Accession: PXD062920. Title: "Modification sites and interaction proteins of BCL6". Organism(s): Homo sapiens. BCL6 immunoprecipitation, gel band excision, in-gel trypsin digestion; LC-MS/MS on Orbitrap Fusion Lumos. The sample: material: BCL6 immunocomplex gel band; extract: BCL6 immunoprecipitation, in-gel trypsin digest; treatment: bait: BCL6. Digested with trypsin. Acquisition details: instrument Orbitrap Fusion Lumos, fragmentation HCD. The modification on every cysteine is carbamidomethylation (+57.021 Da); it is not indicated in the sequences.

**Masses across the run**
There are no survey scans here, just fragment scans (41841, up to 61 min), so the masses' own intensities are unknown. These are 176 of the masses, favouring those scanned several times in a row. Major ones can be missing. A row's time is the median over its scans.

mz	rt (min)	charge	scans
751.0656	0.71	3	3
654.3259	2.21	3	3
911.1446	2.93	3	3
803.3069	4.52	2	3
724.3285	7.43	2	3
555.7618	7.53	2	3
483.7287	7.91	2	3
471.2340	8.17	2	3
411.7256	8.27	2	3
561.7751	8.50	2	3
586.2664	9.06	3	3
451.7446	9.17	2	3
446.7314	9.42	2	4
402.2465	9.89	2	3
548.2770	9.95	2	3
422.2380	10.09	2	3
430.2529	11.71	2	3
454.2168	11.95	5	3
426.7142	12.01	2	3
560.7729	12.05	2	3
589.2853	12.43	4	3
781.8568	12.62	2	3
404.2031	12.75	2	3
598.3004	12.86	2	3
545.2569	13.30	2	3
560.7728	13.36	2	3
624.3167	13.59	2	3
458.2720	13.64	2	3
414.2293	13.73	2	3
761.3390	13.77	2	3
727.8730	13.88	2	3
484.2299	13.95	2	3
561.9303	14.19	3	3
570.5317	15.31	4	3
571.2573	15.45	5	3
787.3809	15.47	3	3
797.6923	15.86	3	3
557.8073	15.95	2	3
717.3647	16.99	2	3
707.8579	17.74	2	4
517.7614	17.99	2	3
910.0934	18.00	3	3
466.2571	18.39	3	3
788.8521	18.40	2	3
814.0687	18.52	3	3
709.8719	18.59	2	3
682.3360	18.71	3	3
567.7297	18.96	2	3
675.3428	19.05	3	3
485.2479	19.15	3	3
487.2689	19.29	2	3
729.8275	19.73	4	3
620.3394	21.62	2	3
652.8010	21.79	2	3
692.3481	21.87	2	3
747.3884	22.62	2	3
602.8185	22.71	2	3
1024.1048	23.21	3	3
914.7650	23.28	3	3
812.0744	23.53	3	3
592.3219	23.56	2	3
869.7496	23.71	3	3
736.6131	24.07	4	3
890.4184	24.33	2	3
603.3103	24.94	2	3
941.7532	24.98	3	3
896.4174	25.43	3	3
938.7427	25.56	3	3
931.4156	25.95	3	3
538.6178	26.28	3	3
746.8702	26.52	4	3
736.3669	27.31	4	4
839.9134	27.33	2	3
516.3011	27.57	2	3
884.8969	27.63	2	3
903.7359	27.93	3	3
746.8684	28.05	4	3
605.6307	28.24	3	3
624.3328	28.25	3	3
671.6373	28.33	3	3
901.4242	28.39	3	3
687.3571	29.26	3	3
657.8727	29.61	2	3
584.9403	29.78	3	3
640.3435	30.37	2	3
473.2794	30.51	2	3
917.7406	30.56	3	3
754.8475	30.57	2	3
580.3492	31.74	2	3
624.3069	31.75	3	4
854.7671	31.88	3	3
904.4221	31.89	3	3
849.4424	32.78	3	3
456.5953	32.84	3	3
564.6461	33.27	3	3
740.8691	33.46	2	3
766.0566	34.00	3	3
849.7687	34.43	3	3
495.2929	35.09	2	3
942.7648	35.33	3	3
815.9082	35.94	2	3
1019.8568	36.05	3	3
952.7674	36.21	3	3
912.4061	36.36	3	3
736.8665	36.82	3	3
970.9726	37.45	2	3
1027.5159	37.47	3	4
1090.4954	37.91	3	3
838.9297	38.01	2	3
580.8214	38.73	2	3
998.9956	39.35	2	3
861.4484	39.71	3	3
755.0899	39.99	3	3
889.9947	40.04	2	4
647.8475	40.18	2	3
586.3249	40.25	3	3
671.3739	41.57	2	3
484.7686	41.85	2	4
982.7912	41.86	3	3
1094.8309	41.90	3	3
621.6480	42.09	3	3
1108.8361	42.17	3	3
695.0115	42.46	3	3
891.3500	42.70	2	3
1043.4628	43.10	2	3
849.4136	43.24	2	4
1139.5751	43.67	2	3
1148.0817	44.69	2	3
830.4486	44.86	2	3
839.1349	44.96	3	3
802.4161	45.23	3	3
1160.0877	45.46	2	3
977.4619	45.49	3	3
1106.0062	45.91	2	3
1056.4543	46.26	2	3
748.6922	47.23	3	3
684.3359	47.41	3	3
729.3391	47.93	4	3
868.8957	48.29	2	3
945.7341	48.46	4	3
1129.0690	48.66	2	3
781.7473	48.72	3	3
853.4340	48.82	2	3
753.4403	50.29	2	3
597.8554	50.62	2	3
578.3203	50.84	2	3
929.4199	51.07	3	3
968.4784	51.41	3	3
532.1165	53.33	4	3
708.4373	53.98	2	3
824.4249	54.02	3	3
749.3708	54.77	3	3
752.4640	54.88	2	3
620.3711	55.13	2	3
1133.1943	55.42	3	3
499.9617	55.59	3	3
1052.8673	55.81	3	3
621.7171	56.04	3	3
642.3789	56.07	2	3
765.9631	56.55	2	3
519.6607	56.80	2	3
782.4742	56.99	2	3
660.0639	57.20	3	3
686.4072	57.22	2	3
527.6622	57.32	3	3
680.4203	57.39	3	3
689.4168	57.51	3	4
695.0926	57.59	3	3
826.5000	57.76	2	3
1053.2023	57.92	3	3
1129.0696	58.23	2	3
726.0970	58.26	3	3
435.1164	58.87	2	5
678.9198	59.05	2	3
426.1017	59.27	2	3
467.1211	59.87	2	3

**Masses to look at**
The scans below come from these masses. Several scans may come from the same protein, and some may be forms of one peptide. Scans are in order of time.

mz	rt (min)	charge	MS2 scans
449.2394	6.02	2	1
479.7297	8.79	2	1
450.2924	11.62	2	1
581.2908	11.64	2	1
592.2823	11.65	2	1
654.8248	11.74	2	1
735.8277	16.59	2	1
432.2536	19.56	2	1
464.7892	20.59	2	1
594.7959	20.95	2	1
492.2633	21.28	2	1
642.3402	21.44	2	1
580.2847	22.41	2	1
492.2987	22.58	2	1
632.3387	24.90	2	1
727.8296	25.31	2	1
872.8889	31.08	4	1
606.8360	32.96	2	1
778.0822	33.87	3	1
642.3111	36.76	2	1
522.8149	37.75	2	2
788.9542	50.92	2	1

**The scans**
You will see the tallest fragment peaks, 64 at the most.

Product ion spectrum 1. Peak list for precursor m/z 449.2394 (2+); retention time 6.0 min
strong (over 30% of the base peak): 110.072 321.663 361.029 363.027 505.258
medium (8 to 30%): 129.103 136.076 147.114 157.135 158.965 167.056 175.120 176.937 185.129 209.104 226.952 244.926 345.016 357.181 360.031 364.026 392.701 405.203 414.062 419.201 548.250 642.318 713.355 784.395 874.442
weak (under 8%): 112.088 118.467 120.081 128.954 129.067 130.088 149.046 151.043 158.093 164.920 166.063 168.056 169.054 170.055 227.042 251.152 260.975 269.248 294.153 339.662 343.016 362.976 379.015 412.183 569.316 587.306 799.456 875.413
Proposed peptide: IAAHGLCR
Confidence: very high
Other possibilities: none in contention
Source protein: Protein FAM91A1 (FAM91A1, Q658Y4)
What each peak is:
110.072,Imm-H
112.088,Imm-R-NH3
157.135,a2+
158.093,y1-NH3+
175.120,y1+
185.129,b2+
321.663,y5++
357.181,y6++
392.701,y7++
505.258,y4+
642.318,y5+
713.355,y6+
784.395,y7+

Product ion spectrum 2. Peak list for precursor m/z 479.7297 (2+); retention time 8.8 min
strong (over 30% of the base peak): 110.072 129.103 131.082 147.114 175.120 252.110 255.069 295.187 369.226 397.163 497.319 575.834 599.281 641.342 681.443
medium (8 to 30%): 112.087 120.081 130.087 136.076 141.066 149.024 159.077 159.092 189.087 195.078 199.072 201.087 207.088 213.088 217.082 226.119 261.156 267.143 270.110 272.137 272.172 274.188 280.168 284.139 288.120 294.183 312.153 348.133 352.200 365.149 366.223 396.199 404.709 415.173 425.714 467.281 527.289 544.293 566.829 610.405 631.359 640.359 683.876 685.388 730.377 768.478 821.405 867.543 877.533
Proposed peptide: HNYPWNK
Confidence: high
Other possibilities: none in contention
Source protein: Protein FAM91A1 (FAM91A1, Q658Y4)
What each peak is:
110.072,Imm-H
129.103,y1-H2O+
130.087,y1-NH3+
136.076,Imm-Y
147.114,y1+
159.092,Imm-W
252.110,b2+
261.156,y2+
397.163,b3-H2O+
415.173,b3+
544.293,y4+
821.405,y6+

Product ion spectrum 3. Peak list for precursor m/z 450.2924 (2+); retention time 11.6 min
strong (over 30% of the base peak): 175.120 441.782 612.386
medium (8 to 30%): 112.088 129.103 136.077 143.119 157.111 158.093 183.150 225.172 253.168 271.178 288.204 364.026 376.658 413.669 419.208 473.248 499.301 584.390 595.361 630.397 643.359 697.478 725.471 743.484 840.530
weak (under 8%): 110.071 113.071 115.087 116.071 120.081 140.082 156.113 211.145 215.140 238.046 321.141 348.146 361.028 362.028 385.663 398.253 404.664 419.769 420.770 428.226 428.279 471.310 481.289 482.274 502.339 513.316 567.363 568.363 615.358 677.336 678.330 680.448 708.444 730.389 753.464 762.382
Proposed peptide: RLQTLLR
Confidence: very high
Other possibilities: none in contention
Source protein: WD repeat-containing protein 26 (WDR26, Q9H7D7) (or a close relative)
What each peak is:
112.088,Imm-R-NH3
157.111,y1-H2O+
158.093,y1-NH3+
175.120,y1+
215.140,internal TL
253.168,b2-NH3+
271.178,y2-NH3+
288.204,y2+
398.253,b3+
441.782,precursor-NH3++
471.310,a4+
481.289,b4-H2O+
482.274,b4-NH3+
499.301,b4+
502.339,y4+
584.390,a5+
595.361,b5-NH3+
612.386,b5+
630.397,y5+
697.478,a6+
708.444,b6-NH3+
725.471,b6+
743.484,y6+

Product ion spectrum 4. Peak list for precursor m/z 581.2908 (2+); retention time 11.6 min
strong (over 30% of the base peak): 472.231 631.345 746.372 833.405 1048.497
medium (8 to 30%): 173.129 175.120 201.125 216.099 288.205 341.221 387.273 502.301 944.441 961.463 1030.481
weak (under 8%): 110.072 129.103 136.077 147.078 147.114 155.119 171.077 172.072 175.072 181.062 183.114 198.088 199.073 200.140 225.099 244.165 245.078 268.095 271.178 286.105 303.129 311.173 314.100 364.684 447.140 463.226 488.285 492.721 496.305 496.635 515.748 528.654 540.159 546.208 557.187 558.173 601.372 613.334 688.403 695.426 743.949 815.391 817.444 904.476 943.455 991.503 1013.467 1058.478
Proposed peptide: LSQSDEDVIR
Confidence: very high
Other possibilities: none in contention
Source protein: WD repeat-containing protein 26 (WDR26, Q9H7D7)
What each peak is:
173.129,a2+
175.120,y1+
183.114,b2-H2O+
198.088,internal SQ-H2O
201.125,b2+
216.099,internal SQ
245.078,internal DE
271.178,y2-NH3+
288.205,y2+
303.129,internal SQS
311.173,b3-H2O+
364.684,y6-H2O++
387.273,y3+
447.140,internal SDED
472.231,y8-H2O++
502.301,y4+
515.748,y9-H2O++
613.334,y5-H2O+
631.345,y5+
746.372,y6+
815.391,y7-H2O+
833.405,y7+
943.455,y8-H2O+
944.441,y8-NH3+
961.463,y8+
1030.481,y9-H2O+
1048.497,y9+

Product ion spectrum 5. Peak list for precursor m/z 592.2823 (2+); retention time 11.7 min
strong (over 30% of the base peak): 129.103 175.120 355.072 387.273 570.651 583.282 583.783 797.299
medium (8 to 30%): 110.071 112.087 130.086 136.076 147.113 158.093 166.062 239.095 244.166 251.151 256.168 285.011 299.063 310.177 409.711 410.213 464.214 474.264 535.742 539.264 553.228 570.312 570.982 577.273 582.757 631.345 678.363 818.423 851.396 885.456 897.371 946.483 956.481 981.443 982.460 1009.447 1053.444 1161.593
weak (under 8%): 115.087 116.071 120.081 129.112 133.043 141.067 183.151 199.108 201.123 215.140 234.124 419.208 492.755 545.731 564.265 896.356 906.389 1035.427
Relative to scan 4, the neutral mass is about 21.98 Da heavier. Shared peaks include that scan's b2+, y1+, y3+ and y5+.
Proposed peptide: LSQSDEDVIR and a sodium ion in place of a proton (+21.982 Da), position not fixed by the fragments
Confidence: high
Other possibilities: none in contention
Source protein: WD repeat-containing protein 26 (WDR26, Q9H7D7)
What each peak is:
112.087,Imm-R-NH3
158.093,y1-NH3+
175.120,y1+
201.123,b2+
387.273,y3+
535.742,y9++
553.228,b5+
583.282,precursor-H2O++
583.783,precursor-H2O++ isotope
631.345,y5+
797.299,b7+
896.356,b8+
1009.447,b9+
1053.444,y9-NH3+

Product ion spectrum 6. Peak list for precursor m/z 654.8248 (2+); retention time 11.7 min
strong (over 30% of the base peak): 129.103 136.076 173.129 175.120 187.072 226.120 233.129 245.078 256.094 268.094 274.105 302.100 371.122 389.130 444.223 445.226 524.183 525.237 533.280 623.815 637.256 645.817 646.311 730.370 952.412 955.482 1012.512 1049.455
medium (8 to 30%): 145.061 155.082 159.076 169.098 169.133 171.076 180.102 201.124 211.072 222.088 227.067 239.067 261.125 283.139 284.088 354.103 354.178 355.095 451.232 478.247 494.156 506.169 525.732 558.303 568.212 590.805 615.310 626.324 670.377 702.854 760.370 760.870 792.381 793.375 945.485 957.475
Proposed peptide: GAPAGPGAPGCGLAR
Confidence: very high
Other possibilities: none in contention
Source protein: MORC family CW-type zinc finger protein 4 (MORC4, Q8TE76)
What each peak is:
175.120,y1+
226.120,b3+
283.139,internal AGPG
354.178,b5+
451.232,b6+
478.247,y10++
590.805,y13++
626.324,y14++
645.817,precursor-H2O++
646.311,precursor-NH3++
730.370,y7+
955.482,y10+
1012.512,y11+

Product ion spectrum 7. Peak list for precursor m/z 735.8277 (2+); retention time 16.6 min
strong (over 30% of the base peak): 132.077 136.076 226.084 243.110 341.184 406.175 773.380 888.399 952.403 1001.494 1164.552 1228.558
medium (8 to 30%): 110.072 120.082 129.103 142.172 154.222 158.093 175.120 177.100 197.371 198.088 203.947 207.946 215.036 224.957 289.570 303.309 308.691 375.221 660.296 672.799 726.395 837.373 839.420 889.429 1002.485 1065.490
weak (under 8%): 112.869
Proposed peptide: NQYIDLM[+15.9949]NQCR
Confidence: very high
Other possibilities: none in contention
Source protein: Protein FAM91A1 (FAM91A1, Q658Y4)
What each peak is:
136.076,Imm-Y
158.093,y1-NH3+
175.120,y1+
226.084,b2-NH3+
243.110,b2+
406.175,b3+
660.296,y5-CH4SO+
773.380,y6-CH4SO+
837.373,y6+
888.399,y7-CH4SO+
952.403,y7+
1001.494,y8-CH4SO+
1065.490,y8+
1164.552,y9-CH4SO+
1228.558,y9+

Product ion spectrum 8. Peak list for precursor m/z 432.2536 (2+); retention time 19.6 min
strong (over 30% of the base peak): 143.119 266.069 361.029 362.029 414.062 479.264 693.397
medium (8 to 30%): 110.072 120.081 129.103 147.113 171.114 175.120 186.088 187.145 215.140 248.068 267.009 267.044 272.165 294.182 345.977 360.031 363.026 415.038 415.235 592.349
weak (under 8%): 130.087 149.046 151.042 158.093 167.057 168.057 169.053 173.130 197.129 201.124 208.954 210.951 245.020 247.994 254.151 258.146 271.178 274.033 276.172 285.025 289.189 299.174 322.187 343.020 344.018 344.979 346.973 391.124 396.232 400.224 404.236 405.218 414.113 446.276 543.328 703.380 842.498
Proposed peptide: AVTLGQFK
Confidence: very high
Other possibilities: none in contention
Source protein: Axin-1 (AXIN1, O15169)
What each peak is:
120.081,Imm-F
129.103,y1-H2O+
130.087,y1-NH3+
143.119,a2+
147.113,y1+
171.114,b2+
254.151,b3-H2O+
272.165,b3+
276.172,y2-H2O+
294.182,y2+
299.174,internal LGQ
400.224,internal TLGQ
405.218,y3-NH3+
479.264,y4+
592.349,y5+
693.397,y6+

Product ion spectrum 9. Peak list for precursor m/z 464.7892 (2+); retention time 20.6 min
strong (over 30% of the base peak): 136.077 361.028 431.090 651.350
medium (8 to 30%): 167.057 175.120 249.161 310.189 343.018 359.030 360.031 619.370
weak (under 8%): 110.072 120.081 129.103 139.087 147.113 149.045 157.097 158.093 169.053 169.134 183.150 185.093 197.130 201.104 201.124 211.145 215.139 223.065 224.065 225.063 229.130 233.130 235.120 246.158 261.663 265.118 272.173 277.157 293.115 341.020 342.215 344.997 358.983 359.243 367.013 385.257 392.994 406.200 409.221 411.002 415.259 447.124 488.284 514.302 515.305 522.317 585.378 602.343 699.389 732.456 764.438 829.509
Proposed peptide: VPLPHIPR
Confidence: very high
Other possibilities: none in contention
Source protein: Axin-1 (AXIN1, O15169)
What each peak is:
110.072,Imm-H
158.093,y1-NH3+
169.134,a2+
175.120,y1+
197.130,b2+
261.663,y4++
272.173,y2+
310.189,y5++
385.257,y3+
415.259,y7++
522.317,y4+
602.343,y5-NH3+
619.370,y5+
732.456,y6+
829.509,y7+

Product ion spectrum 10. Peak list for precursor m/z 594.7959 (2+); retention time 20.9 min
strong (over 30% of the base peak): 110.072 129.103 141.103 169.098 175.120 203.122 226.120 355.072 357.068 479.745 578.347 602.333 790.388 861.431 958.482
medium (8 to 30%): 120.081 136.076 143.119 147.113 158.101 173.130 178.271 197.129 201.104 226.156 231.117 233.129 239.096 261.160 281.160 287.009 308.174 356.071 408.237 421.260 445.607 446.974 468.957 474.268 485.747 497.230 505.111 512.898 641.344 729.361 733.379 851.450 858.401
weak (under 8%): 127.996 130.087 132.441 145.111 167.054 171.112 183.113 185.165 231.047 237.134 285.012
Proposed peptide: MVPAGMGAGLER
Confidence: very high
Other possibilities: none in contention
Source protein: Heterogeneous nuclear ribonucleoprotein M (HNRNPM, P52272)
What each peak is:
141.103,internal PA-CO
143.119,internal GL-CO
169.098,internal PA
171.112,internal GL
175.120,y1+
197.129,internal VP
203.122,a2+
226.120,internal PAG
231.117,b2+
474.268,y4+
479.745,y10++
602.333,y6+
733.379,y7+
790.388,y8+
861.431,y9+
958.482,y10+

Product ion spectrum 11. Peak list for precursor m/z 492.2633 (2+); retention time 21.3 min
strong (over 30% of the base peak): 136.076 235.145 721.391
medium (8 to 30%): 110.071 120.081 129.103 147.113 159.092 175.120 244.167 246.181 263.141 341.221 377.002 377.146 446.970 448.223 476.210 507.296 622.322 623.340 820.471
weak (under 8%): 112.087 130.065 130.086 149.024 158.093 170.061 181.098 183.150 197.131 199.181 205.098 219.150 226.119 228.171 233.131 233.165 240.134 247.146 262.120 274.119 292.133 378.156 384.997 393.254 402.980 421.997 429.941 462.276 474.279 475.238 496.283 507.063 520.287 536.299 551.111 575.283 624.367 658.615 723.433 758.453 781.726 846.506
Proposed peptide: YVVDGGFVK
Confidence: very high
Other possibilities: none in contention
Source protein: Probable ATP-dependent RNA helicase DHX40 (DHX40, Q8IX18)
What each peak is:
120.081,Imm-F
129.103,y1-H2O+
130.086,y1-NH3+
136.076,Imm-Y
147.113,y1+
205.098,internal GF
219.150,internal FV-CO
228.171,y2-H2O+
235.145,a2+
246.181,y2+
247.146,internal FV
262.120,internal GGF
263.141,b2+
377.146,internal DGGF
393.254,y3+
507.296,y5+
622.322,y6+
721.391,y7+
820.471,y8+

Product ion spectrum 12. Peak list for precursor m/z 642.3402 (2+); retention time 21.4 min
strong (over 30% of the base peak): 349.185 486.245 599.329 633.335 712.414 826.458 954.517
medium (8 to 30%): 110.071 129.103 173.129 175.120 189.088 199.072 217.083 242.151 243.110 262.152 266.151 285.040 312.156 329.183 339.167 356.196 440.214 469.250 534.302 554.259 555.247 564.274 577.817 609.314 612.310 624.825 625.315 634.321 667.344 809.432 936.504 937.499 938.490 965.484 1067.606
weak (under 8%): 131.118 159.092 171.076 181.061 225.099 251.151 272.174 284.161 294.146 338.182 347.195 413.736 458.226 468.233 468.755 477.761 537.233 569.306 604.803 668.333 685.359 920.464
Proposed peptide: ESLQNLLHSSR
Confidence: very high
Other possibilities: none in contention
Source protein: Protein FAM91A1 (FAM91A1, Q658Y4)
What each peak is:
110.071,Imm-H
175.120,y1+
189.088,a2+
199.072,b2-H2O+
217.083,b2+
225.099,internal HS
242.151,internal LQ
243.110,internal QN
251.151,internal LH
262.152,y2+
312.156,b3-H2O+
329.183,internal SLQ
338.182,internal LHS
349.185,y3+
356.196,internal LQN
413.736,y7++
440.214,b4-H2O+
458.226,b4+
468.233,y4-H2O+
468.755,y8-H2O++
469.250,y8-NH3++
477.761,y8++
486.245,y4+
534.302,y9++
554.259,b5-H2O+
555.247,b5-NH3+
569.306,y10-NH3++
577.817,y10++
599.329,y5+
633.335,precursor-H2O++
667.344,b6-H2O+
668.333,b6-NH3+
685.359,b6+
712.414,y6+
809.432,y7-NH3+
826.458,y7+
936.504,y8-H2O+
937.499,y8-NH3+
954.517,y8+
1067.606,y9+

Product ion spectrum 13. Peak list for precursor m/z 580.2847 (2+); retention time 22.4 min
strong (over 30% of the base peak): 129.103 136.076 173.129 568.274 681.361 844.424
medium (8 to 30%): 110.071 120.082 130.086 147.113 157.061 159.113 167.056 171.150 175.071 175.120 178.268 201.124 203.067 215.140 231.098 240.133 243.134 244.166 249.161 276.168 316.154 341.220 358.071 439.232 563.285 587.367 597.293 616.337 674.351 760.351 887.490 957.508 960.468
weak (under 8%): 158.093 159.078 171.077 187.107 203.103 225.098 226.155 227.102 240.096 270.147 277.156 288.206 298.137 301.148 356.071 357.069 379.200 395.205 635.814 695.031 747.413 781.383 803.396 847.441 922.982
Proposed peptide: SDIYLEYTR
Confidence: very high
Other possibilities: none in contention
Source protein: Axin-1 (AXIN1, O15169)
What each peak is:
136.076,Imm-Y
158.093,y1-NH3+
175.071,a2+
175.120,y1+
203.067,b2+
215.140,internal LE-CO
243.134,internal LE
249.161,internal IY-CO
276.168,y2+
277.156,internal IY
316.154,b3+
439.232,y3+
568.274,y4+
681.361,y5+
844.424,y6+
957.508,y7+

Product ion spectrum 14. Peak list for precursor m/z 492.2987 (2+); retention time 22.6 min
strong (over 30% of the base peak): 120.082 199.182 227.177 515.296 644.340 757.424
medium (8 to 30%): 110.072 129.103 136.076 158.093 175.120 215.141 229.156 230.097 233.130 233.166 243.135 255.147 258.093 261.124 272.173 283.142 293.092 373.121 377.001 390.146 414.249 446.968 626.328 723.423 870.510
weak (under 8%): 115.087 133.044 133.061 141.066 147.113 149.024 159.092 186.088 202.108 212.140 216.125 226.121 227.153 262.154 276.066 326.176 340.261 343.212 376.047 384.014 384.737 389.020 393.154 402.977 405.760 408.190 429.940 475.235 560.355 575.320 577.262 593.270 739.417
Proposed peptide: LLLETAAPR
Confidence: very high
Other possibilities: none in contention
Source protein: Axin-1 (AXIN1, O15169)
What each peak is:
158.093,y1-NH3+
175.120,y1+
199.182,a2+
215.141,internal LE-CO
227.177,b2+
243.135,internal LE
255.147,y2-NH3+
272.173,y2+
340.261,b3+
343.212,y3+
414.249,y4+
515.296,y5+
626.328,y6-H2O+
644.340,y6+
739.417,y7-H2O+
757.424,y7+
870.510,y8+

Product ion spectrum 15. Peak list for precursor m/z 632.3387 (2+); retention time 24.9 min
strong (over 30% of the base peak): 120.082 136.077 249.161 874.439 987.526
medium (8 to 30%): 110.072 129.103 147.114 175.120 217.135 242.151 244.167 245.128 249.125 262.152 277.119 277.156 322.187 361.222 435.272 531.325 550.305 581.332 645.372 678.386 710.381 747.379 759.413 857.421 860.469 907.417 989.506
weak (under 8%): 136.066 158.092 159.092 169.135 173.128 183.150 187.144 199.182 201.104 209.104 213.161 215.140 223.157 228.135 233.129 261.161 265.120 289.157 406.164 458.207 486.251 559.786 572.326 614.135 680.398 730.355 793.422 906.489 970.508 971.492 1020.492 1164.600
Proposed peptide: YILDNNGIVSR
Confidence: very high
Other possibilities: none in contention
Source protein: Axin-1 (AXIN1, O15169)
What each peak is:
136.077,Imm-Y
158.092,y1-NH3+
175.120,y1+
213.161,internal IV
245.128,y2-NH3+
249.161,a2+
262.152,y2+
277.156,b2+
361.222,y3+
531.325,y5+
645.372,y6+
759.413,y7+
857.421,y8-NH3+
874.439,y8+
970.508,y9-NH3+
987.526,y9+

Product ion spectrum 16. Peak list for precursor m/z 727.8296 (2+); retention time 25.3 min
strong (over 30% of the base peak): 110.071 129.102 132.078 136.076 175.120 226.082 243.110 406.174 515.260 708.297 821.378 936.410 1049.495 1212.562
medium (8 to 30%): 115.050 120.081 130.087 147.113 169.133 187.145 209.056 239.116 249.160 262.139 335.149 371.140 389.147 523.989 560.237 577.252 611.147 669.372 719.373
Compared with scan 7, the neutral mass is about 16.00 Da lighter. The peaks in common include that scan's b2+, b3+ and y1+. Shifted by that mass: scan 7's y6+ to 821.378, y7+ to 936.410, y8+ to 1049.495, y9+ to 1212.562.
Proposed peptide: NQYIDLMNQCR
Confidence: very high
Other possibilities: none in contention
Source protein: Protein FAM91A1 (FAM91A1, Q658Y4)
What each peak is:
136.076,Imm-Y
175.120,y1+
226.082,b2-NH3+
243.110,b2+
335.149,y2+
389.147,b3-NH3+
406.174,b3+
577.252,y4+
708.297,y5+
821.378,y6+
936.410,y7+
1049.495,y8+
1212.562,y9+

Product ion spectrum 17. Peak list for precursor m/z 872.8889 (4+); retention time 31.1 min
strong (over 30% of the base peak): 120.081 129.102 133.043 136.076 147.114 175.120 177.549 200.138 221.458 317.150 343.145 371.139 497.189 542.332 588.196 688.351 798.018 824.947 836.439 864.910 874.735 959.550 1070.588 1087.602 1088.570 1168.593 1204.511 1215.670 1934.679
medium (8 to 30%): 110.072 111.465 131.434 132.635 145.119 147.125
Proposed peptide: not identified

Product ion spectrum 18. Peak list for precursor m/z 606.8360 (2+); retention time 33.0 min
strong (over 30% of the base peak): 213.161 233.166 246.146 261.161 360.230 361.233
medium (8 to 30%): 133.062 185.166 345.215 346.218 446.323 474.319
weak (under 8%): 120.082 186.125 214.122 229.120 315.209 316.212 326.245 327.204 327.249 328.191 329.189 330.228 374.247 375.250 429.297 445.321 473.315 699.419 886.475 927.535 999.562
Proposed peptide: NVLAASSIYFK
Confidence: high
Other possibilities: none in contention
Source protein: Hypermethylated in cancer 2 protein (HIC2, Q96JB3) (or a close relative)
What each peak is:
120.082,Imm-F
186.125,a2+
214.122,b2+
327.204,b3+
329.189,y5++
886.475,y8+
999.562,y9+

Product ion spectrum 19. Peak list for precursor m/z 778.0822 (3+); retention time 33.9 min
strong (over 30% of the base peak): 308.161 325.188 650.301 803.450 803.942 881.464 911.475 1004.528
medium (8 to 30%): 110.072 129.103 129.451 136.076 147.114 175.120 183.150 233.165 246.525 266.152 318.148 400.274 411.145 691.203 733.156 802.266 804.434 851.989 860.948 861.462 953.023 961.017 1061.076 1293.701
Proposed peptide: NPISVTDVGRPFTSGQTSVTLR
Confidence: high
Other possibilities: none in contention
Source protein: Zinc finger protein 264 (ZNF264, O43296)
What each peak is:
175.120,y1+
308.161,b3-NH3+
325.188,b3+
803.450,y15++
860.948,y16++
861.462,y8+
911.475,y17++
961.017,y18++
1004.528,y19++
1061.076,y20++
1293.701,y12+

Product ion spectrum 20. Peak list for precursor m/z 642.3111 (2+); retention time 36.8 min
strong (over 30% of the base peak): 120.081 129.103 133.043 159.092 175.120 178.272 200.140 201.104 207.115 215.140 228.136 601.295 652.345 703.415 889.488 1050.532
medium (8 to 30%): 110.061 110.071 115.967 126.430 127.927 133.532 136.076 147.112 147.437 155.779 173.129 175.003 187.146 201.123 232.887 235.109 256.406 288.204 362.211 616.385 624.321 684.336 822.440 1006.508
Proposed peptide: SFCWSTNLIR
Confidence: very high
Other possibilities: none in contention
Source protein: Zinc finger protein 264 (ZNF264, O43296)
What each peak is:
120.081,Imm-F
133.043,Imm-C(cam)
159.092,Imm-W
175.120,y1+
207.115,a2+
235.109,b2+
288.204,y2+
616.385,y5+
703.415,y6+
889.488,y7+

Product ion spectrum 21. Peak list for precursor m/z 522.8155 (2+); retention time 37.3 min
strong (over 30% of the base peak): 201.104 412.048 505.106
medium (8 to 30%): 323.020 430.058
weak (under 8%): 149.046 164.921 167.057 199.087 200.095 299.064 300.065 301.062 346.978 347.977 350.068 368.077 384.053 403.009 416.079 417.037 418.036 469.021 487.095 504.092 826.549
Proposed peptide: AM[+15.9949]IAGLALLR
Confidence: low
Other possibilities: none in contention
Source protein: eEF1A lysine and N-terminal methyltransferase (METTL13, Q8N6R0), if the peptide is right
What each peak is:
826.549,y8+

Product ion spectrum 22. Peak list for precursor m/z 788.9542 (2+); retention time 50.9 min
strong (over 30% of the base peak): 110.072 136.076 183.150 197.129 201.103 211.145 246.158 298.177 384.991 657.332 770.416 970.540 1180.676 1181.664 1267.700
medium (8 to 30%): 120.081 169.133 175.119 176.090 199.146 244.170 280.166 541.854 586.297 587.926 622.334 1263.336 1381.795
Proposed peptide: VPLSPLSLLAGPADAR
Confidence: very high
Other possibilities: none in contention
Source protein: CREB-regulated transcription coactivator 2 (CRTC2, Q53ET0)
What each peak is:
169.133,a2+
175.119,y1+
183.150,internal PL-CO
197.129,b2+
211.145,internal PL
246.158,y2+
280.166,internal PLS-H2O
298.177,internal PLS
586.297,y6+
657.332,y7+
770.416,y8+
970.540,y10+
1180.676,y12+
1267.700,y13+

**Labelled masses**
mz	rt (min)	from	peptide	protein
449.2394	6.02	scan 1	IAAHGLCR	FAM91A1
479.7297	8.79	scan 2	HNYPWNK	FAM91A1
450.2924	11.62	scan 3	RLQTLLR	WDR26 (or a close relative)
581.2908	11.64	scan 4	LSQSDEDVIR	WDR26
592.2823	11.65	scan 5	LSQSDEDVIR and a sodium ion in place of a proton (+21.982 Da), position not fixed by the fragments	WDR26
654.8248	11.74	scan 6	GAPAGPGAPGCGLAR	MORC4
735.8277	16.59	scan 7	NQYIDLM[+15.9949]NQCR	FAM91A1
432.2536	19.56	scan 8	AVTLGQFK	AXIN1
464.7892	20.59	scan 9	VPLPHIPR	AXIN1
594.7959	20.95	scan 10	MVPAGMGAGLER	HNRNPM
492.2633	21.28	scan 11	YVVDGGFVK	DHX40
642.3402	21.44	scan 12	ESLQNLLHSSR	FAM91A1
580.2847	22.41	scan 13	SDIYLEYTR	AXIN1
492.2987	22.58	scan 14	LLLETAAPR	AXIN1
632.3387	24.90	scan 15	YILDNNGIVSR	AXIN1
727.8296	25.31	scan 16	NQYIDLMNQCR	FAM91A1
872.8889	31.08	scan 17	unlabelled	-
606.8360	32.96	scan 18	NVLAASSIYFK	HIC2 (or a close relative)
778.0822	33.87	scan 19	NPISVTDVGRPFTSGQTSVTLR	ZNF264
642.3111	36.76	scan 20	SFCWSTNLIR	ZNF264
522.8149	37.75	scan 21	AM[+15.9949]IAGLALLR (uncertain)	METTL13, if the peptide is right
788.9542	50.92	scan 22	VPLSPLSLLAGPADAR	CRTC2

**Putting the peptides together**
- Scans 1, 2, 7, 12 and 16: 4 peptides of Protein FAM91A1 (FAM91A1, Q658Y4). These scans cover residues 11-17, 132-142, 744-751 and 753-763 of its 838 residues.
- Scans 3, 4 and 5: 2 peptides of WD repeat-containing protein 26 (WDR26, Q9H7D7). These scans cover residues 120-129 and 300-306 of its 661 residues. 1 of the peptides could also come from a close relative.
- Scans 8, 9, 13, 14 and 15: 5 peptides of Axin-1 (AXIN1, O15169). These scans cover residues 148-158, 204-212, 271-279, 366-373 and 804-811 of its 862 residues.
- Scans 19 and 20: 2 peptides of Zinc finger protein 264 (ZNF264, O43296). These scans cover residues 519-528 and 565-586 of its 627 residues.